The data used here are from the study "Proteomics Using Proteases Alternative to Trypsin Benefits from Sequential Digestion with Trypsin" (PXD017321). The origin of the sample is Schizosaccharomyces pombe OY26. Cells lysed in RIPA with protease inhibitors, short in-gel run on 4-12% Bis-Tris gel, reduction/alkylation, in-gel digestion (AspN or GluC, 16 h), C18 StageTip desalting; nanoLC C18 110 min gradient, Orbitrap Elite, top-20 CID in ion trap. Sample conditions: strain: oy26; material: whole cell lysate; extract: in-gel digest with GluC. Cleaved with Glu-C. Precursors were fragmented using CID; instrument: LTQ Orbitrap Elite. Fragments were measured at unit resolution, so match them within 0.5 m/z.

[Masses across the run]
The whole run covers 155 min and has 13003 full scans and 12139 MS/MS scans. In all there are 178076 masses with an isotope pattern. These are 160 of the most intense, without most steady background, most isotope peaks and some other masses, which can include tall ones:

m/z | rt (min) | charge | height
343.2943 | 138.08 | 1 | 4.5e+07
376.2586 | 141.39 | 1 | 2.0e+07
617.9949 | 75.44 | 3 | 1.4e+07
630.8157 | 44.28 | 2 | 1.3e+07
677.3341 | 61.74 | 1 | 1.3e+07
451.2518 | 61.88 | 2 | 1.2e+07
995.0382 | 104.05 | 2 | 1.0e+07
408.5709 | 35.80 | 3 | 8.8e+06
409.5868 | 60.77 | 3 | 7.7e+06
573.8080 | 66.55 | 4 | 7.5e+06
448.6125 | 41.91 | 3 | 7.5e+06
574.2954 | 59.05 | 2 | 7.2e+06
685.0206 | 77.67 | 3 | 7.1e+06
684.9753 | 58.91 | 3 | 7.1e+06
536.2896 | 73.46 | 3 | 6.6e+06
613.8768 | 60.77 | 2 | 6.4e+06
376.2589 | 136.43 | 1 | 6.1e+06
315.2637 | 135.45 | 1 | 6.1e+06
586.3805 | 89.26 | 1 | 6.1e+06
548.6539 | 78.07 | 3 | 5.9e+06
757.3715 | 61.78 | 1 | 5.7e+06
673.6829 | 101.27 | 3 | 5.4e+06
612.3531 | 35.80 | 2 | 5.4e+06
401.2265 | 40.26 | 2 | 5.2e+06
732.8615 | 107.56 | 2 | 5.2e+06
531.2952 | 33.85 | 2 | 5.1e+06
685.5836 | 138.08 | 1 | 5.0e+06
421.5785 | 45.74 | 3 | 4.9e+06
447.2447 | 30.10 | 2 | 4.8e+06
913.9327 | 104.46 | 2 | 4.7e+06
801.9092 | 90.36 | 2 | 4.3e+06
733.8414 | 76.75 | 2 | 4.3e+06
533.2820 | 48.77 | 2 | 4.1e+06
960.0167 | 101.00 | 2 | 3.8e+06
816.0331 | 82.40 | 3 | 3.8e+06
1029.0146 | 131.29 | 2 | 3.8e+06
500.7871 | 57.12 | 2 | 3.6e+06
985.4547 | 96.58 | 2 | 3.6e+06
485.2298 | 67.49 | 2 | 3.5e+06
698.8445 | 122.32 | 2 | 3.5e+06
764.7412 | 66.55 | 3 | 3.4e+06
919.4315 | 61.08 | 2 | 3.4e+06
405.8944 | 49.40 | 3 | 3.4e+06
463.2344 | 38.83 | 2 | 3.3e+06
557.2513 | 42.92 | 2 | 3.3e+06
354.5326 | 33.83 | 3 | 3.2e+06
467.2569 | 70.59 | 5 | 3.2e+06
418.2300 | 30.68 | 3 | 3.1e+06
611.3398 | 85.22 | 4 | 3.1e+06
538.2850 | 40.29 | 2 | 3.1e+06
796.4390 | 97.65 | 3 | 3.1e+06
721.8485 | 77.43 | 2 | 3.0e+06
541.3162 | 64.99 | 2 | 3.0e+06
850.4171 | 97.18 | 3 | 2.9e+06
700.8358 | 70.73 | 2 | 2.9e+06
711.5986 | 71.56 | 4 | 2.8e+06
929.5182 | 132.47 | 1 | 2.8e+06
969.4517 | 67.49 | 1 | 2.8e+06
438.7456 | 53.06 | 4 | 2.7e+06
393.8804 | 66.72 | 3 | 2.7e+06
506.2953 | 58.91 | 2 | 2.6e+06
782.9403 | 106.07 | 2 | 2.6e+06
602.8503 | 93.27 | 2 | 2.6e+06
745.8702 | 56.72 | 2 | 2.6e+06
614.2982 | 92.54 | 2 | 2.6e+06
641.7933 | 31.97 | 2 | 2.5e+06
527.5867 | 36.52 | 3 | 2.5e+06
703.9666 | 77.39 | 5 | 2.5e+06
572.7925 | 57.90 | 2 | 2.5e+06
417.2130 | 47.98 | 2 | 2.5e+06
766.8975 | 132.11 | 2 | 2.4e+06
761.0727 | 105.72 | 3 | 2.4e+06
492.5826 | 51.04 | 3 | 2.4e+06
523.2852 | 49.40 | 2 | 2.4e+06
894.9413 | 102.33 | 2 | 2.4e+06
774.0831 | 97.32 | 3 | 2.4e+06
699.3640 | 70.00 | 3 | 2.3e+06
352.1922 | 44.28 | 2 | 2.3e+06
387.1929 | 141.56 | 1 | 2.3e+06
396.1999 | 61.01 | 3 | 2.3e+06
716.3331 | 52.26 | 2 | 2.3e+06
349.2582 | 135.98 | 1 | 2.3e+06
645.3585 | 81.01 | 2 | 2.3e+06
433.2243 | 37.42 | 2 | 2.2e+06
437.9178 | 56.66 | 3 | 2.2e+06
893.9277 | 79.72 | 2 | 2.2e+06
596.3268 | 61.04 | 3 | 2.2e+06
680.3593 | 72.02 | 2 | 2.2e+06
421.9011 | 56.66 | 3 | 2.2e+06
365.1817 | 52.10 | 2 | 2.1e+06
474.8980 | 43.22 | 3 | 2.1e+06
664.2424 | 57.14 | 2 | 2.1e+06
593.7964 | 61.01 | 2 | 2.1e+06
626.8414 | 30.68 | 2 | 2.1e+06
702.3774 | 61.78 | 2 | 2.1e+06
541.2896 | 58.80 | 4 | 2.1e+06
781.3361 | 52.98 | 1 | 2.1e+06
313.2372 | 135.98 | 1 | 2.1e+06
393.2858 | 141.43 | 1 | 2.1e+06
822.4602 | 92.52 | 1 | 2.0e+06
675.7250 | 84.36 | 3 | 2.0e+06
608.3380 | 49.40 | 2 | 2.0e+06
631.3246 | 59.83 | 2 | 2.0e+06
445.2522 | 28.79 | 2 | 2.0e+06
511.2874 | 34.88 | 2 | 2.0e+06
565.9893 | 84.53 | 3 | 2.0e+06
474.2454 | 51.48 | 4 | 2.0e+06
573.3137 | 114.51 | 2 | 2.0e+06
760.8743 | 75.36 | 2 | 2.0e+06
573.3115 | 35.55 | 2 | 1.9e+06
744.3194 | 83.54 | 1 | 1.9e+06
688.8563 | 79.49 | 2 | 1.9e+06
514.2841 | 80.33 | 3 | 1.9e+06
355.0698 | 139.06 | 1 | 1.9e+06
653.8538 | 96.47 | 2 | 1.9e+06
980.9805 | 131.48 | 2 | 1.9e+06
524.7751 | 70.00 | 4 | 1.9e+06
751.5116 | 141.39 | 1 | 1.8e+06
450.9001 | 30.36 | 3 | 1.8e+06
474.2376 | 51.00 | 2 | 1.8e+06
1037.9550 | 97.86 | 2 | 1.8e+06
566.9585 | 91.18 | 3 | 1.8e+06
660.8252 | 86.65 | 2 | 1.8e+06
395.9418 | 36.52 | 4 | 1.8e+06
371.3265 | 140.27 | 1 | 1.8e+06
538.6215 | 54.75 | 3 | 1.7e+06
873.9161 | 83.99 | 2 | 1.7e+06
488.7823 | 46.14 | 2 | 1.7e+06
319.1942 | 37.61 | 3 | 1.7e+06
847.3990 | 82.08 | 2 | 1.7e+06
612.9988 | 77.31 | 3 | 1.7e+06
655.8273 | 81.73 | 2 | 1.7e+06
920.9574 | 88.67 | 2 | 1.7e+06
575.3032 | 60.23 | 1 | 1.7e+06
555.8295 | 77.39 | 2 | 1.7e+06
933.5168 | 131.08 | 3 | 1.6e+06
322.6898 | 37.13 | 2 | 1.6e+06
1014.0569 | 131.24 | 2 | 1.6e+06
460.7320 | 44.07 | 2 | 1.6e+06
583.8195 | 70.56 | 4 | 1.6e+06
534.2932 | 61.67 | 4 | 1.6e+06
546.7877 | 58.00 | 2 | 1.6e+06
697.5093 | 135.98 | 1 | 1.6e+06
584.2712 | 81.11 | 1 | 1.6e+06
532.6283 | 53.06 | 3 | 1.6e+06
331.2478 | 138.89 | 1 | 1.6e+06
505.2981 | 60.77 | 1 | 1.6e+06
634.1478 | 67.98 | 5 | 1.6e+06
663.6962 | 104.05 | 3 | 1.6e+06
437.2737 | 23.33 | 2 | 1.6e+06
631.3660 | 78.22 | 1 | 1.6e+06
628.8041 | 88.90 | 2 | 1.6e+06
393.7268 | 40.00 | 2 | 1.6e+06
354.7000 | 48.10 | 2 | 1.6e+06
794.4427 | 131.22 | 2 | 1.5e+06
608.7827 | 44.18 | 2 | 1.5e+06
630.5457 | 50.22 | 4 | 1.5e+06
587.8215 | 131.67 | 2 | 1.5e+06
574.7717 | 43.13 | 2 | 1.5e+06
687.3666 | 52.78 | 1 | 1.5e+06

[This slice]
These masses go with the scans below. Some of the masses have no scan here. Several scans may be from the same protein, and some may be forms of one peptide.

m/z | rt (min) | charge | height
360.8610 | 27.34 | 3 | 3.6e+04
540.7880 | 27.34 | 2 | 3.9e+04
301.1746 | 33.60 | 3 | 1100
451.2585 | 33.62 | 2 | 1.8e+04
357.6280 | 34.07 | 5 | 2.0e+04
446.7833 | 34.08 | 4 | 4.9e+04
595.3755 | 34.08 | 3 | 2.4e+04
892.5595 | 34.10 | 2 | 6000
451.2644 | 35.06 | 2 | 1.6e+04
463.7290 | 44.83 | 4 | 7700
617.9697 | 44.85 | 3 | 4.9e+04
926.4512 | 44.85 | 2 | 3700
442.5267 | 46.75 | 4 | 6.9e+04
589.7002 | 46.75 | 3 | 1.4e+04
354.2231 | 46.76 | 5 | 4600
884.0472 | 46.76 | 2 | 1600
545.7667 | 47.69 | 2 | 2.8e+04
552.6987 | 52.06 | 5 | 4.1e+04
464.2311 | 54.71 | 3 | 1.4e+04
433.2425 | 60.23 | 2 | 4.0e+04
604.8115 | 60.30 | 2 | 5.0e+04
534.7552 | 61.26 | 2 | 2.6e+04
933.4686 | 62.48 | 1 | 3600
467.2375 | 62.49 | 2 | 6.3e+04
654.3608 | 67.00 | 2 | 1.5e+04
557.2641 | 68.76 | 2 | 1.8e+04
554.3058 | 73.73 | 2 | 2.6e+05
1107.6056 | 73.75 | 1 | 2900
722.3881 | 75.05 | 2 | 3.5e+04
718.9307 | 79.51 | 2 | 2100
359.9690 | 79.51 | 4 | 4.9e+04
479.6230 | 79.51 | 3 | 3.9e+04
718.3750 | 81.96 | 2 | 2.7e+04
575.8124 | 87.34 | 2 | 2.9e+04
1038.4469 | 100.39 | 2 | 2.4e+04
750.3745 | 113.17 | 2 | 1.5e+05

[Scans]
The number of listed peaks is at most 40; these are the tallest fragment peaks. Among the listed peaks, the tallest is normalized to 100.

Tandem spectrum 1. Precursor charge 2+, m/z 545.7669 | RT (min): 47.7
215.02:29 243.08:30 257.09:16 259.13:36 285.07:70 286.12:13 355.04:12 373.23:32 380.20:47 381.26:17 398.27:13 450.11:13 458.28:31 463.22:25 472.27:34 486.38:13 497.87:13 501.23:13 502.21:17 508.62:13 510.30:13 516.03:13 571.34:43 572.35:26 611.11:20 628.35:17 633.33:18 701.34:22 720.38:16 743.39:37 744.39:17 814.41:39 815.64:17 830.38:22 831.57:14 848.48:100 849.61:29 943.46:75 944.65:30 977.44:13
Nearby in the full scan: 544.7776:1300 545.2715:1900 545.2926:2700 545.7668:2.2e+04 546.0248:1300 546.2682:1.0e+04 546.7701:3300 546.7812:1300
ID: LEKSLGDAEE - 99%
From: GRIP domain-containing protein C119.12 (SPBC119.12, O42903)
Peaks accounted for:
y4+	463.22
y6+	633.33
y7+	720.38
y8+	848.48
y9+	977.44
b2+	243.08
b4+	458.28
b5+	571.34
b6+	628.35
b7+	743.39
b8+	814.41
b9+	943.46
b9++	472.27
y2-H2O+	259.13
y5-H2O+	502.21
y8-H2O+	830.38
a2+	215.02
b7+ isotope	744.39
y8-H2O+ isotope	831.57
y8+ isotope	849.61
b9+ isotope	944.65

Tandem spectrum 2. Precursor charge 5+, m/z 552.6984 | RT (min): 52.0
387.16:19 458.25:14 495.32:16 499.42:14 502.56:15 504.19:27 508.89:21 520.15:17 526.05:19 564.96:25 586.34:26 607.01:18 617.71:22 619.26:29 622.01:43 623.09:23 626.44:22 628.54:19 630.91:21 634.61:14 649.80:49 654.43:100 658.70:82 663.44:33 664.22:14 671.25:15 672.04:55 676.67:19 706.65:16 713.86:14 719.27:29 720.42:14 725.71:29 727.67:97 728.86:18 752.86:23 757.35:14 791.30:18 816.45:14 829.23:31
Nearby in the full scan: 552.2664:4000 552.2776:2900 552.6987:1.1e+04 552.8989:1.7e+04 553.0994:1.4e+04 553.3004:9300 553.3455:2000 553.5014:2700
ID: RITSQGNLVRSLKSQGASKEDIDKE - 99%
From: Histidine--tRNA ligase, mitochondrial (hts1, O43011)
Peaks accounted for:
y4+	504.19
y5+	619.26
b4+	458.25
b5+	586.34
b7+	757.35
b11++	607.01
b12++	663.44
b13++	727.67

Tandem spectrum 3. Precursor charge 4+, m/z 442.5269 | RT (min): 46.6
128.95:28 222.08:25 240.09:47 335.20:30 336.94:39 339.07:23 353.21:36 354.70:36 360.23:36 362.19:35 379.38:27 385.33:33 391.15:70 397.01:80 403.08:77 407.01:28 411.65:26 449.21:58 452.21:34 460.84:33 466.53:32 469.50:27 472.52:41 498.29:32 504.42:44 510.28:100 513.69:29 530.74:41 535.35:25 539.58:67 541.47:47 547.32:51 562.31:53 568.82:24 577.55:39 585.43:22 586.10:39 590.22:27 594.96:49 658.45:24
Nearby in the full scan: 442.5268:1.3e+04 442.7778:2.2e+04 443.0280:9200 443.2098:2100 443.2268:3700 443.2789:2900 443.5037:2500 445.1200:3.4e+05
ID: [Gln->pyro-Glu]-QKIVKQKLKQLSSQK - 99%
From: Large ribosomal subunit protein eL34A (rpl3401, O42846)
Peaks accounted for:
y3+	362.19
y4+	449.21
y5+	562.31
y11++	658.45
y13+++	510.28
b2+	240.09
b3+	353.21
b4+	452.21
b6++	354.70
b9++	539.58
b12+++	469.50
y10-H2O++	585.43
b2-H2O+	222.08
b3-H2O+	335.20

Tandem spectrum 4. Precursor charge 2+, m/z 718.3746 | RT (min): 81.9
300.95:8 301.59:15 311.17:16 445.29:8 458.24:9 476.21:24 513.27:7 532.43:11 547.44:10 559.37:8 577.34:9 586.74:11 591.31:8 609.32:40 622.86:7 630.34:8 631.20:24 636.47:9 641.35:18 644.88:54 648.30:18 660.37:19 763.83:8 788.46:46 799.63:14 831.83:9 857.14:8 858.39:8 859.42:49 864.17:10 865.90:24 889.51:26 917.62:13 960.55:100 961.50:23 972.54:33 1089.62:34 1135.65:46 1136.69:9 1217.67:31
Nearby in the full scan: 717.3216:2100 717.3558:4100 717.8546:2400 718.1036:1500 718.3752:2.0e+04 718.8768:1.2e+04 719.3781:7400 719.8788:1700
ID: NSVYLAKLAEQAE - 99%
From: Checkpoint signal transducer rad25 (rad25, P42657)
Peaks accounted for:
y4+	476.21
y5+	547.44
y6+	660.37
y7+	788.46
y8+	859.42
y9+	972.54
y10+	1135.65
b5+	577.34
b6+	648.30
b8+	889.51
b8++	445.29
b9+	960.55
b10+	1089.62
b11+	1217.67
b11++	609.32
b12++	644.88
y4-H2O+	458.24
b6-H2O+	630.34
b5-H2O+ or y10-H2O++	559.37
b9+ isotope	961.50
y10+ isotope	1136.69

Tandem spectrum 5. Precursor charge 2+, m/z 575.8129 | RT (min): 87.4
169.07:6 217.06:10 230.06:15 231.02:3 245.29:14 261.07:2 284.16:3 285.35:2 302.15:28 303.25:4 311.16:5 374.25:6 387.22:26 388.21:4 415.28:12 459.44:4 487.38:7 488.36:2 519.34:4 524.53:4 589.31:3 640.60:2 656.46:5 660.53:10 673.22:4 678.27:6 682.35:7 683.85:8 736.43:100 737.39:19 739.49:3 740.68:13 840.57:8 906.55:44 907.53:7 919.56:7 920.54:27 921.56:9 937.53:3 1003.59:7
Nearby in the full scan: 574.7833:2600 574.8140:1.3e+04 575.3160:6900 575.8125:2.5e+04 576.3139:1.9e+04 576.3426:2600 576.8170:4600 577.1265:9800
ID: LMGLPKVTYE - 99%
From: DNA-directed RNA polymerase II subunit RPB11 (rpb11, P87123)
Peaks accounted for:
y2+	311.16
y6+	736.43
y8+	906.55
y9++	519.34
b2+	245.29
b3+	302.15
b4+	415.28
b7+	739.49
b8+	840.57
b9+	1003.59
b3-H2O+	284.16
a2+	217.06
a4+	387.22
y6+ isotope	737.39
y8+ isotope	907.53

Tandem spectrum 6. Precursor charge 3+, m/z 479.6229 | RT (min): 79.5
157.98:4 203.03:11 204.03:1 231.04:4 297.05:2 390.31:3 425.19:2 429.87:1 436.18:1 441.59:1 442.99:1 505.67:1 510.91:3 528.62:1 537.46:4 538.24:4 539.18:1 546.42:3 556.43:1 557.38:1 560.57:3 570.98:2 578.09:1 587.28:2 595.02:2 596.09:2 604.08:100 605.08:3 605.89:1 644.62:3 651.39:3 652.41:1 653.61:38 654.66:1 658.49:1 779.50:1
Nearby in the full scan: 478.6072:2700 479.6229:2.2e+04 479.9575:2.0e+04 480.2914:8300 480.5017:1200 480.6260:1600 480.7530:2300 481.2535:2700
ID: MVSVLKKLLKYD - 99%
From: Histidine--tRNA ligase, mitochondrial (hts1, O43011)
Peaks accounted for:
y3+	425.19
y5+	651.39
y6+	779.50
y6++	390.31
y8++	510.91
y9++	560.57
y10++	604.08
y11++	653.61
b2+	231.04
y10-H2O++	595.02
a2+	203.03
y5+ isotope	652.41

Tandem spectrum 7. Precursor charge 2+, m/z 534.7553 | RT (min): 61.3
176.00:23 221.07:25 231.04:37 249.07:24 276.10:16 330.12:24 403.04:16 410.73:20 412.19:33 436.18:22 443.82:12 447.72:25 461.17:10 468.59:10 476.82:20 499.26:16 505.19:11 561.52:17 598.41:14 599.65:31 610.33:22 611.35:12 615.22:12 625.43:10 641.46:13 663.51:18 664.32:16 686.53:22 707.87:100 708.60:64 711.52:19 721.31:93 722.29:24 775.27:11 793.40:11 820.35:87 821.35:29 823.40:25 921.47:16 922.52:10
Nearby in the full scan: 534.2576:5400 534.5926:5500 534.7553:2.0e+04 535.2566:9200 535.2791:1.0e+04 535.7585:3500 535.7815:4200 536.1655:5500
ID: FTVGEVC[Carbamidomethyl]KE - 99%
From: Checkpoint signal transducer rad25 (rad25, P42657)
Peaks accounted for:
y2+	276.10
y3+	436.18
y5+	664.32
y6+	721.31
y7+	820.35
y7++	410.73
b2+	249.07
b7+	793.40
b2-H2O+	231.04
b3-H2O+	330.12
b6-H2O+	615.22
b7-H2O+	775.27
a2+	221.07
y8++ or b8++	461.17
y8+ or b8+	921.47
y6+ isotope	722.29
y7+ isotope	821.35

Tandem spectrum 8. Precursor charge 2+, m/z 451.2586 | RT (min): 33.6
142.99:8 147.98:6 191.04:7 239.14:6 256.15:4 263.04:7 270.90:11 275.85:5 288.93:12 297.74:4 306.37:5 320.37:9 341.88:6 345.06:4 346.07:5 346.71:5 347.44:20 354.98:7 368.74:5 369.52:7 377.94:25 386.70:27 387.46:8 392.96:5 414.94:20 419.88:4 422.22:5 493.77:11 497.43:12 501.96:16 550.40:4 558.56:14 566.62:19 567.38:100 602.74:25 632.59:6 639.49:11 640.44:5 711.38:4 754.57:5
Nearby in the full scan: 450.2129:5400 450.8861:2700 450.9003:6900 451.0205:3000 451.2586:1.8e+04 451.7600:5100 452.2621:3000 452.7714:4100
ID: VRLKAADE - 99%
From: DNA topoisomerase 1 (top1, P07799)
Peaks accounted for:
y1+	147.98
y2+	263.04
b2+	256.15
b4+	497.43
b6+	639.49
b6++	320.37
b7+	754.57
b7++	377.94
b2-NH3+	239.14
b5-H2O+	550.40
b6+ isotope	640.44

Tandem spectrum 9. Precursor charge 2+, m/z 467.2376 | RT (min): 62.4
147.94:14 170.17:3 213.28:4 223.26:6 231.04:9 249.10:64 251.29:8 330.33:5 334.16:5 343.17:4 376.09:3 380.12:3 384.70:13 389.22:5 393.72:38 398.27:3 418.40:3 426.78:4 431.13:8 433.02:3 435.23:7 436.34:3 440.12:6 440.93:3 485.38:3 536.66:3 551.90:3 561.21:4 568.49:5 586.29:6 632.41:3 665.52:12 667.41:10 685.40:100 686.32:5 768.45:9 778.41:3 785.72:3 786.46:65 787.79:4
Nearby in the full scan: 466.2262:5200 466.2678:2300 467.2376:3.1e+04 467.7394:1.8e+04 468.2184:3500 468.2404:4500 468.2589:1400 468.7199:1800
ID: HIFSTVTE - 99%
From: Histidine--tRNA ligase, mitochondrial (hts1, O43011)
Peaks accounted for:
y1+	147.94
y2+	249.10
b2+	251.29
b3+	398.27
b4+	485.38
b5+	586.29
b6+	685.40
b7+	786.46
b7++	393.72
y2-H2O+	231.04
y4-H2O+	431.13
y7-H2O+	778.41
b3-H2O+	380.12
b6-H2O+	667.41
b7-H2O+	768.45
b7-H2O++	384.70
a2+	223.26
b6+ isotope	686.32

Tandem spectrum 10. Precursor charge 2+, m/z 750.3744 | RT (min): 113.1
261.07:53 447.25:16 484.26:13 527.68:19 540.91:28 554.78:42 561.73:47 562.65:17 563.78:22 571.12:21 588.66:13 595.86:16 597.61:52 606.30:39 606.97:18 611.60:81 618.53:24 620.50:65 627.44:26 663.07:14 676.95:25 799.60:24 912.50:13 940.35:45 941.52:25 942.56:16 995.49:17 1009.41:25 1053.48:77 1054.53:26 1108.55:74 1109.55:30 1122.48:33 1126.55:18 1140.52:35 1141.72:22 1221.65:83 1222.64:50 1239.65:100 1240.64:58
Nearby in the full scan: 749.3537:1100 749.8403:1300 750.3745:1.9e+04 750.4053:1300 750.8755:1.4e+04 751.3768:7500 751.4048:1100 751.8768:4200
ID: LSDIC[Carbamidomethyl]HDVLSVLE - 90%
From: Checkpoint signal transducer rad25 (rad25, P42657)
Peaks accounted for:
y2+	261.07
y4+	447.25
b8+	940.35
b9+	1053.48
b10+	1140.52
b11+	1239.65
b11++	620.50
b12++	676.95
b10-H2O+	1122.48
b11-H2O+	1221.65
b5-H2O+ or b10++	571.12
b8+ isotope	941.52
b9+ isotope	1054.53
b11-H2O+ isotope	1222.64
b11+ isotope	1240.64

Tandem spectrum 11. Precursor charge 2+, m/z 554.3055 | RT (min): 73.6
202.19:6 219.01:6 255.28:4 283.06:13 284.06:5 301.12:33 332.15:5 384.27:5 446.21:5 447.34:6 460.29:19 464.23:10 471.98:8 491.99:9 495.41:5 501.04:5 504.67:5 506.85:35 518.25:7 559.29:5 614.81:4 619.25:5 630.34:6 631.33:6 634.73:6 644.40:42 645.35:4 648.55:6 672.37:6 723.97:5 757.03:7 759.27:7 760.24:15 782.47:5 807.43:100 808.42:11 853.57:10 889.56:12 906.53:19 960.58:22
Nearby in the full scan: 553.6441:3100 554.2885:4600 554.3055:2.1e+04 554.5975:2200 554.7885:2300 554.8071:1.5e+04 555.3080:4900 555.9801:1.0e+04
Relative to scan 4, the neutral mass is about 328.14 Da lighter. Shared peaks include that scan's b8+ and b9+. Shifted by that mass: scan 4's y5+ to 219.01 (y2+ here), y6+ to 332.15 (y3+ here), y7+ to 460.29 (y4+ here), y9+ to 644.40 (y6+ here), y10+ to 807.43 (y7+ here).
ID: NSVYLAKLAE - 99%
From: Checkpoint signal transducer rad25 (rad25, P42657)
Peaks accounted for:
y2+	219.01
y3+	332.15
y4+	460.29
y6+	644.40
y7+	807.43
y8+	906.53
b2+	202.19
b3+	301.12
b4+	464.23
b8+	889.56
b9+	960.58
b3-H2O+	283.06
b4-H2O+	446.21
b4-NH3+	447.34
b5-H2O+	559.29
b6-H2O+	630.34
y6+ isotope	645.35
y7+ isotope	808.42

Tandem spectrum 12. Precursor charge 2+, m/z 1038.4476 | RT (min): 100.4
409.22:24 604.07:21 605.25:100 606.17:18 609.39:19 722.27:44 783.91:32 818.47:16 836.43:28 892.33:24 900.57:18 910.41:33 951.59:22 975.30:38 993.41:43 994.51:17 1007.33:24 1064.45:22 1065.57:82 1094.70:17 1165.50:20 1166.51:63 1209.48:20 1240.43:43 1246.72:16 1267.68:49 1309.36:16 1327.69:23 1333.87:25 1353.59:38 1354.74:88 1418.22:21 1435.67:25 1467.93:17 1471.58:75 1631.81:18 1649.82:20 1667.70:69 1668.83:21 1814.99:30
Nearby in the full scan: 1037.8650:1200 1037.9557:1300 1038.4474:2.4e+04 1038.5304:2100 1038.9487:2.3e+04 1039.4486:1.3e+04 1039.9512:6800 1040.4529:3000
ID: unknown

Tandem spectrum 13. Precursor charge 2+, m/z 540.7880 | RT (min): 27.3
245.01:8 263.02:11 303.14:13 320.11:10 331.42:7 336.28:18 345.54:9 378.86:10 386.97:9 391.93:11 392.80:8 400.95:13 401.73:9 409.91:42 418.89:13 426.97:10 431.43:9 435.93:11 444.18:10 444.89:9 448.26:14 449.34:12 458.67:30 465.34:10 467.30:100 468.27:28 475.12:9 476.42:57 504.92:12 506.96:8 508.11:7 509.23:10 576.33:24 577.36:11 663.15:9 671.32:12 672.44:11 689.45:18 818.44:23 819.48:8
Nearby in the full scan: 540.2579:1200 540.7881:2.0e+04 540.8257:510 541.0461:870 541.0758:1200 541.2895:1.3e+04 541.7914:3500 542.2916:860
ID: YRKKIEDE - 99%
From: Checkpoint signal transducer rad25 (rad25, P42657)
Peaks accounted for:
y2+	263.02
b2+	320.11
b3+	448.26
b4+	576.33
b5+	689.45
b6+	818.44
b6++	409.91
b7++	467.30
y2-H2O+	245.01
b2-NH3+	303.14
b5-H2O+	671.32
b4+ isotope	577.36
b6+ isotope	819.48

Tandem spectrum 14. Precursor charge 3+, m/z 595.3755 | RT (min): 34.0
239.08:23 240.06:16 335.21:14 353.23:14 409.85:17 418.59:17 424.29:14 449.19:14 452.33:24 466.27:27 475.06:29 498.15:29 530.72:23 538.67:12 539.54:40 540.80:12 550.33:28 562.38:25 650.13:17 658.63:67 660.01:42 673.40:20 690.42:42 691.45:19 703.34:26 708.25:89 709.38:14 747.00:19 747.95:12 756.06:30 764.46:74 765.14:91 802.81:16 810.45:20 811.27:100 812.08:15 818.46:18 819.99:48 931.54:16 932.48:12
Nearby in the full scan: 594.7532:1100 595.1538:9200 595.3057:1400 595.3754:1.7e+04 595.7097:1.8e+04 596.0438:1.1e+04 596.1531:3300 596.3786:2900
Relative to scan 3, this peptide measures about 17.03 Da heavier. Shared peaks include that scan's y4+, y5+ and y11++.
ID: QKIVKQKLKQLSSQK - 99%
From: Large ribosomal subunit protein eL34A (rpl3401, O42846)
Peaks accounted for:
y4+	449.19
y5+	562.38
y6+	690.42
y7+	818.46
y7++	409.85
y8+	931.54
y8++	466.27
y9++	530.72
y11++	658.63
y12++	708.25
y13++	764.46
b14++	819.99
y6-NH3+	673.40
b3-NH3+	353.23
b4-NH3+	452.33
b8-H2O++ or b12+++	475.06
y6+ isotope	691.45
y8+ isotope	932.48

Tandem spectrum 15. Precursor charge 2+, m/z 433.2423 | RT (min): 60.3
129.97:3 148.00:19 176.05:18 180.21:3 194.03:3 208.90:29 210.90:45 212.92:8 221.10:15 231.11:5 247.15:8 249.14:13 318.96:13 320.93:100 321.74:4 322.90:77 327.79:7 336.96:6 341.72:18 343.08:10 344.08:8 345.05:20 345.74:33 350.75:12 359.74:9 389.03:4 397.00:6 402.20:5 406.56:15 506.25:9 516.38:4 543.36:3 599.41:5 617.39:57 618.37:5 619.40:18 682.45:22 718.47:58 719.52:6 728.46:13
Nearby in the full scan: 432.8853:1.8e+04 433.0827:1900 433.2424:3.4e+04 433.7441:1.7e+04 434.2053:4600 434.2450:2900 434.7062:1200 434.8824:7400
ID: FTTRIVE - 99%
From: Heat shock protein homolog C338.06c (SPCC338.06c, O74984)
Peaks accounted for:
y1+	148.00
y2+	247.15
y4+	516.38
y5+	617.39
y6+	718.47
b2+	249.14
b4+	506.25
b5+	619.40
y5-H2O+	599.41
b2-H2O+	231.11
a2+	221.10
y6-H2O++ or b6-H2O++	350.75
y6++ or b6++	359.74
y5+ isotope	618.37
y6+ isotope	719.52

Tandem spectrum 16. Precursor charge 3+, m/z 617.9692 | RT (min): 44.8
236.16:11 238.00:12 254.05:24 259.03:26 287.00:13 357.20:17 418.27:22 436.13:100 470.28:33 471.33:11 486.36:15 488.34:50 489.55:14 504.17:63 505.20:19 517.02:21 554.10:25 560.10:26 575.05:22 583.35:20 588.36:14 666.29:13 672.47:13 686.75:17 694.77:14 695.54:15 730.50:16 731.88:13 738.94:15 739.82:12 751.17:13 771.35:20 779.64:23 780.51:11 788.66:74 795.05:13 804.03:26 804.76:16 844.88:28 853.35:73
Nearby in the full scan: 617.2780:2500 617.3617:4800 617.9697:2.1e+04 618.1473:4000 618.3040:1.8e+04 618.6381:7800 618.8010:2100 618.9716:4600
ID: NMKKVAC[Carbamidomethyl]SNDKLSVEE - 99%
From: Checkpoint signal transducer rad25 (rad25, P42657)
Peaks accounted for:
y14++	804.03
b6+	672.47
b10++	575.05
b12++	695.54
b13++	738.94
b14++	788.66
b15++	853.35
y2-H2O+	259.03
b3-NH3+	357.20
b5-H2O+	583.35
b14-H2O++	779.64

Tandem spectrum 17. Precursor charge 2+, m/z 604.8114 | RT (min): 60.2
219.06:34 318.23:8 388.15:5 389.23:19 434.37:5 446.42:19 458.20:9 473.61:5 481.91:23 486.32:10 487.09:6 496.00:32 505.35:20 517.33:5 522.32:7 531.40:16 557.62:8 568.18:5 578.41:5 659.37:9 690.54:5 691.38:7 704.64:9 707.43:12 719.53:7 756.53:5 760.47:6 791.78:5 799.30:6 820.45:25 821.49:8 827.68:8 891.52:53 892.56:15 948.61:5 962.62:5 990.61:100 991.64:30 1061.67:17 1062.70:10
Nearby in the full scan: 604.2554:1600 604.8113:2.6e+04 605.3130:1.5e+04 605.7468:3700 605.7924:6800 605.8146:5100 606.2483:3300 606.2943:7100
ID: AYKAASDIAVAE - 99%
From: Checkpoint signal transducer rad25 (rad25, P42657)
Peaks accounted for:
y2+	219.06
y3+	318.23
y4+	389.23
b4+	434.37
b5+	505.35
b7+	707.43
b8+	820.45
b9+	891.52
b9++	446.42
b10+	990.61
b10++	496.00
b11+	1061.67
b11++	531.40
a10+	962.62
b8+ isotope	821.49
b9+ isotope	892.56
b10+ isotope	991.64
b11+ isotope	1062.70

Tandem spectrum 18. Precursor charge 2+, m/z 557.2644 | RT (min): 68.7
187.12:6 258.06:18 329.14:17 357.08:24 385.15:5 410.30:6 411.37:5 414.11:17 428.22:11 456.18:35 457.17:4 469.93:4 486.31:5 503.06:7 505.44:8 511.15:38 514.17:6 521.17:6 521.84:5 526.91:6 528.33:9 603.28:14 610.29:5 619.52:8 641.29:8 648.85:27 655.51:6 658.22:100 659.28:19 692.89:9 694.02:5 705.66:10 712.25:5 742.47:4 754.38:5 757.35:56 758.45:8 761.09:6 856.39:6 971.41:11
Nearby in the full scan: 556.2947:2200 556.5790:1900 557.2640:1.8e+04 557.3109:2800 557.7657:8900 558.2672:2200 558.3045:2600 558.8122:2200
ID: AADVVFPHEE - 99%
From: Chitin synthase regulatory factor 4 (chr4, O94614)
Peaks accounted for:
y3+	414.11
y4+	511.15
y5+	658.22
y6+	757.35
y7+	856.39
y8+	971.41
y8++	486.31
y9++	521.84
b3+	258.06
b4+	357.08
b5+	456.18
b6+	603.28
a4+	329.14
a5+	428.22
b5+ isotope	457.17
y5+ isotope	659.28
y6+ isotope	758.45

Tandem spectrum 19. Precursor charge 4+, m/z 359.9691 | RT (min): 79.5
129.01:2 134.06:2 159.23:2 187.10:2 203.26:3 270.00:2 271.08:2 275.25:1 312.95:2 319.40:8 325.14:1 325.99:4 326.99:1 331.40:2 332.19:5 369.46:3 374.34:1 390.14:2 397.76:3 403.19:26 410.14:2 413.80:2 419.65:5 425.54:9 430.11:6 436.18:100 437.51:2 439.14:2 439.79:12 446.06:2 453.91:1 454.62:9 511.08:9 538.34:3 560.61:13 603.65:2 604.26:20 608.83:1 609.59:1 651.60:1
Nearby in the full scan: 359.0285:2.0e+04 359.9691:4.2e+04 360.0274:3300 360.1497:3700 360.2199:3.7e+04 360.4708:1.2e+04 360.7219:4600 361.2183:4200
The same neutral mass as scan 6, in a different charge state and at about the same time. Recurring here: that scan's y8++, y9++ and y10++.
ID: MVSVLKKLLKYD - 99%
From: Histidine--tRNA ligase, mitochondrial (hts1, O43011)
Peaks accounted for:
y4+	538.34
y7++	454.62
y8++	511.08
y9++	560.61
y10++	604.26
y10+++	403.19
y11+++	436.18
a2+	203.26

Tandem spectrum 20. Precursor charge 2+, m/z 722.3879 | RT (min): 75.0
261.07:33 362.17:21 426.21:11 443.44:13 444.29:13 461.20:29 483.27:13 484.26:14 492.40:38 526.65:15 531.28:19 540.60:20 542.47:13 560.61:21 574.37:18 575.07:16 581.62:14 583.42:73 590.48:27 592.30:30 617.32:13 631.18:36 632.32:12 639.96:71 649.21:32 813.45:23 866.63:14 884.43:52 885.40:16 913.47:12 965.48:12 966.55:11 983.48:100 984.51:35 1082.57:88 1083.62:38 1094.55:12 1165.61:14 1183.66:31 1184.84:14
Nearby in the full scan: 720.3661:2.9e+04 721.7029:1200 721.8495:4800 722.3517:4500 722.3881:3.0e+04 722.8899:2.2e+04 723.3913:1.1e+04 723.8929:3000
ID: LDSKSPNAAVVTLE - 99%
From: DNA-directed RNA polymerase II subunit RPB11 (rpb11, P87123)
Peaks accounted for:
y2+	261.07
y3+	362.17
y4+	461.20
y6+	631.18
y9+	913.47
b4+	444.29
b5+	531.28
b8+	813.45
b9+	884.43
b10+	983.48
b10++	492.40
b11+	1082.57
b12+	1183.66
b12++	592.30
b4-H2O+	426.21
b10-H2O+	965.48
b12-H2O+	1165.61
y6+ isotope	632.32
b9+ isotope	885.40
b10+ isotope	984.51
b11+ isotope	1083.62
b12+ isotope	1184.84

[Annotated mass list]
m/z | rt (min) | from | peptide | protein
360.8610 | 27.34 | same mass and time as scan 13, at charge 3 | YRKKIEDE | rad25
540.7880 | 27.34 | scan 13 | YRKKIEDE | rad25
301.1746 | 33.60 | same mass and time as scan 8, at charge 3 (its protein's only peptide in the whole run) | VRLKAADE | top1 (rests on one peptide)
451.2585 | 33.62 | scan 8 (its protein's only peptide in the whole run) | VRLKAADE | top1 (rests on one peptide)
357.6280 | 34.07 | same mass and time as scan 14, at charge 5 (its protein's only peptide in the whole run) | QKIVKQKLKQLSSQK | rpl3401 (rests on one peptide)
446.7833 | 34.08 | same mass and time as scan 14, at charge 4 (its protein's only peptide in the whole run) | QKIVKQKLKQLSSQK | rpl3401 (rests on one peptide)
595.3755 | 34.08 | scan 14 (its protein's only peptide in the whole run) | QKIVKQKLKQLSSQK | rpl3401 (rests on one peptide)
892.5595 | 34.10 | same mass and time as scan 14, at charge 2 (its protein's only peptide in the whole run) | QKIVKQKLKQLSSQK | rpl3401 (rests on one peptide)
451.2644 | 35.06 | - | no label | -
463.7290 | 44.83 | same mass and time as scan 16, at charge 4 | NMKKVAC[Carbamidomethyl]SNDKLSVEE | rad25
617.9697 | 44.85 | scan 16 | NMKKVAC[Carbamidomethyl]SNDKLSVEE | rad25
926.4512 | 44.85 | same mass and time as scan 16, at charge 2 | NMKKVAC[Carbamidomethyl]SNDKLSVEE | rad25
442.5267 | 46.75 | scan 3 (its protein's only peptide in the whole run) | [Gln->pyro-Glu]-QKIVKQKLKQLSSQK | rpl3401 (rests on one peptide)
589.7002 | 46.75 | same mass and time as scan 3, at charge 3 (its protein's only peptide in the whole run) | [Gln->pyro-Glu]-QKIVKQKLKQLSSQK | rpl3401 (rests on one peptide)
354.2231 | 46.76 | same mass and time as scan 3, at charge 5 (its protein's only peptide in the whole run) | [Gln->pyro-Glu]-QKIVKQKLKQLSSQK | rpl3401 (rests on one peptide)
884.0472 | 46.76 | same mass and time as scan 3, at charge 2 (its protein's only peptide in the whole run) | [Gln->pyro-Glu]-QKIVKQKLKQLSSQK | rpl3401 (rests on one peptide)
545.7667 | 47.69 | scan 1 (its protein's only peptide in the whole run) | LEKSLGDAEE | SPBC119.12 (rests on one peptide)
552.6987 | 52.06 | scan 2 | RITSQGNLVRSLKSQGASKEDIDKE | hts1
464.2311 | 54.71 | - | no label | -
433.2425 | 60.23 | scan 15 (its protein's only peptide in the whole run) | FTTRIVE | SPCC338.06c (rests on one peptide)
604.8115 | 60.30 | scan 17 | AYKAASDIAVAE | rad25
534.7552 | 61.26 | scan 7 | FTVGEVC[Carbamidomethyl]KE | rad25
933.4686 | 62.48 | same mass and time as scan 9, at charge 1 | HIFSTVTE | hts1
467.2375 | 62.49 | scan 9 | HIFSTVTE | hts1
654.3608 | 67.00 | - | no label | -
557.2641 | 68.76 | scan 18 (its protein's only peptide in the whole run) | AADVVFPHEE | chr4 (rests on one peptide)
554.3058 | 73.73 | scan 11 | NSVYLAKLAE | rad25
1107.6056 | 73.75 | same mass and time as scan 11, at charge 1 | NSVYLAKLAE | rad25
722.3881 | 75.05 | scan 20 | LDSKSPNAAVVTLE | rpb11
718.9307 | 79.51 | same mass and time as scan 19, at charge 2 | MVSVLKKLLKYD | hts1
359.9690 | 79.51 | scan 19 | MVSVLKKLLKYD | hts1
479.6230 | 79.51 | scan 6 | MVSVLKKLLKYD | hts1
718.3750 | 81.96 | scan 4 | NSVYLAKLAEQAE | rad25
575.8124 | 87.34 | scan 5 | LMGLPKVTYE | rpb11
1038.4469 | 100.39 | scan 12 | no label | -
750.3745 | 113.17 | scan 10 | LSDIC[Carbamidomethyl]HDVLSVLE | rad25

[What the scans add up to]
- Scans 2, 6, 9 and 19: 3 peptides of Histidine--tRNA ligase, mitochondrial (hts1, O43011). These scans cover residues 36-60, 107-114 and 552-563 of its 563 residues.
- Scans 4, 7, 10, 11, 13, 16 and 17: 7 peptides of Checkpoint signal transducer rad25 (rad25, P42657). These scans cover residues 7-19, 27-42, 86-106, 136-144 and 152-163 of its 270 residues.
- Scans 5 and 20: 2 peptides of DNA-directed RNA polymerase II subunit RPB11 (rpb11, P87123). These scans cover residues 12-35 of its 123 residues.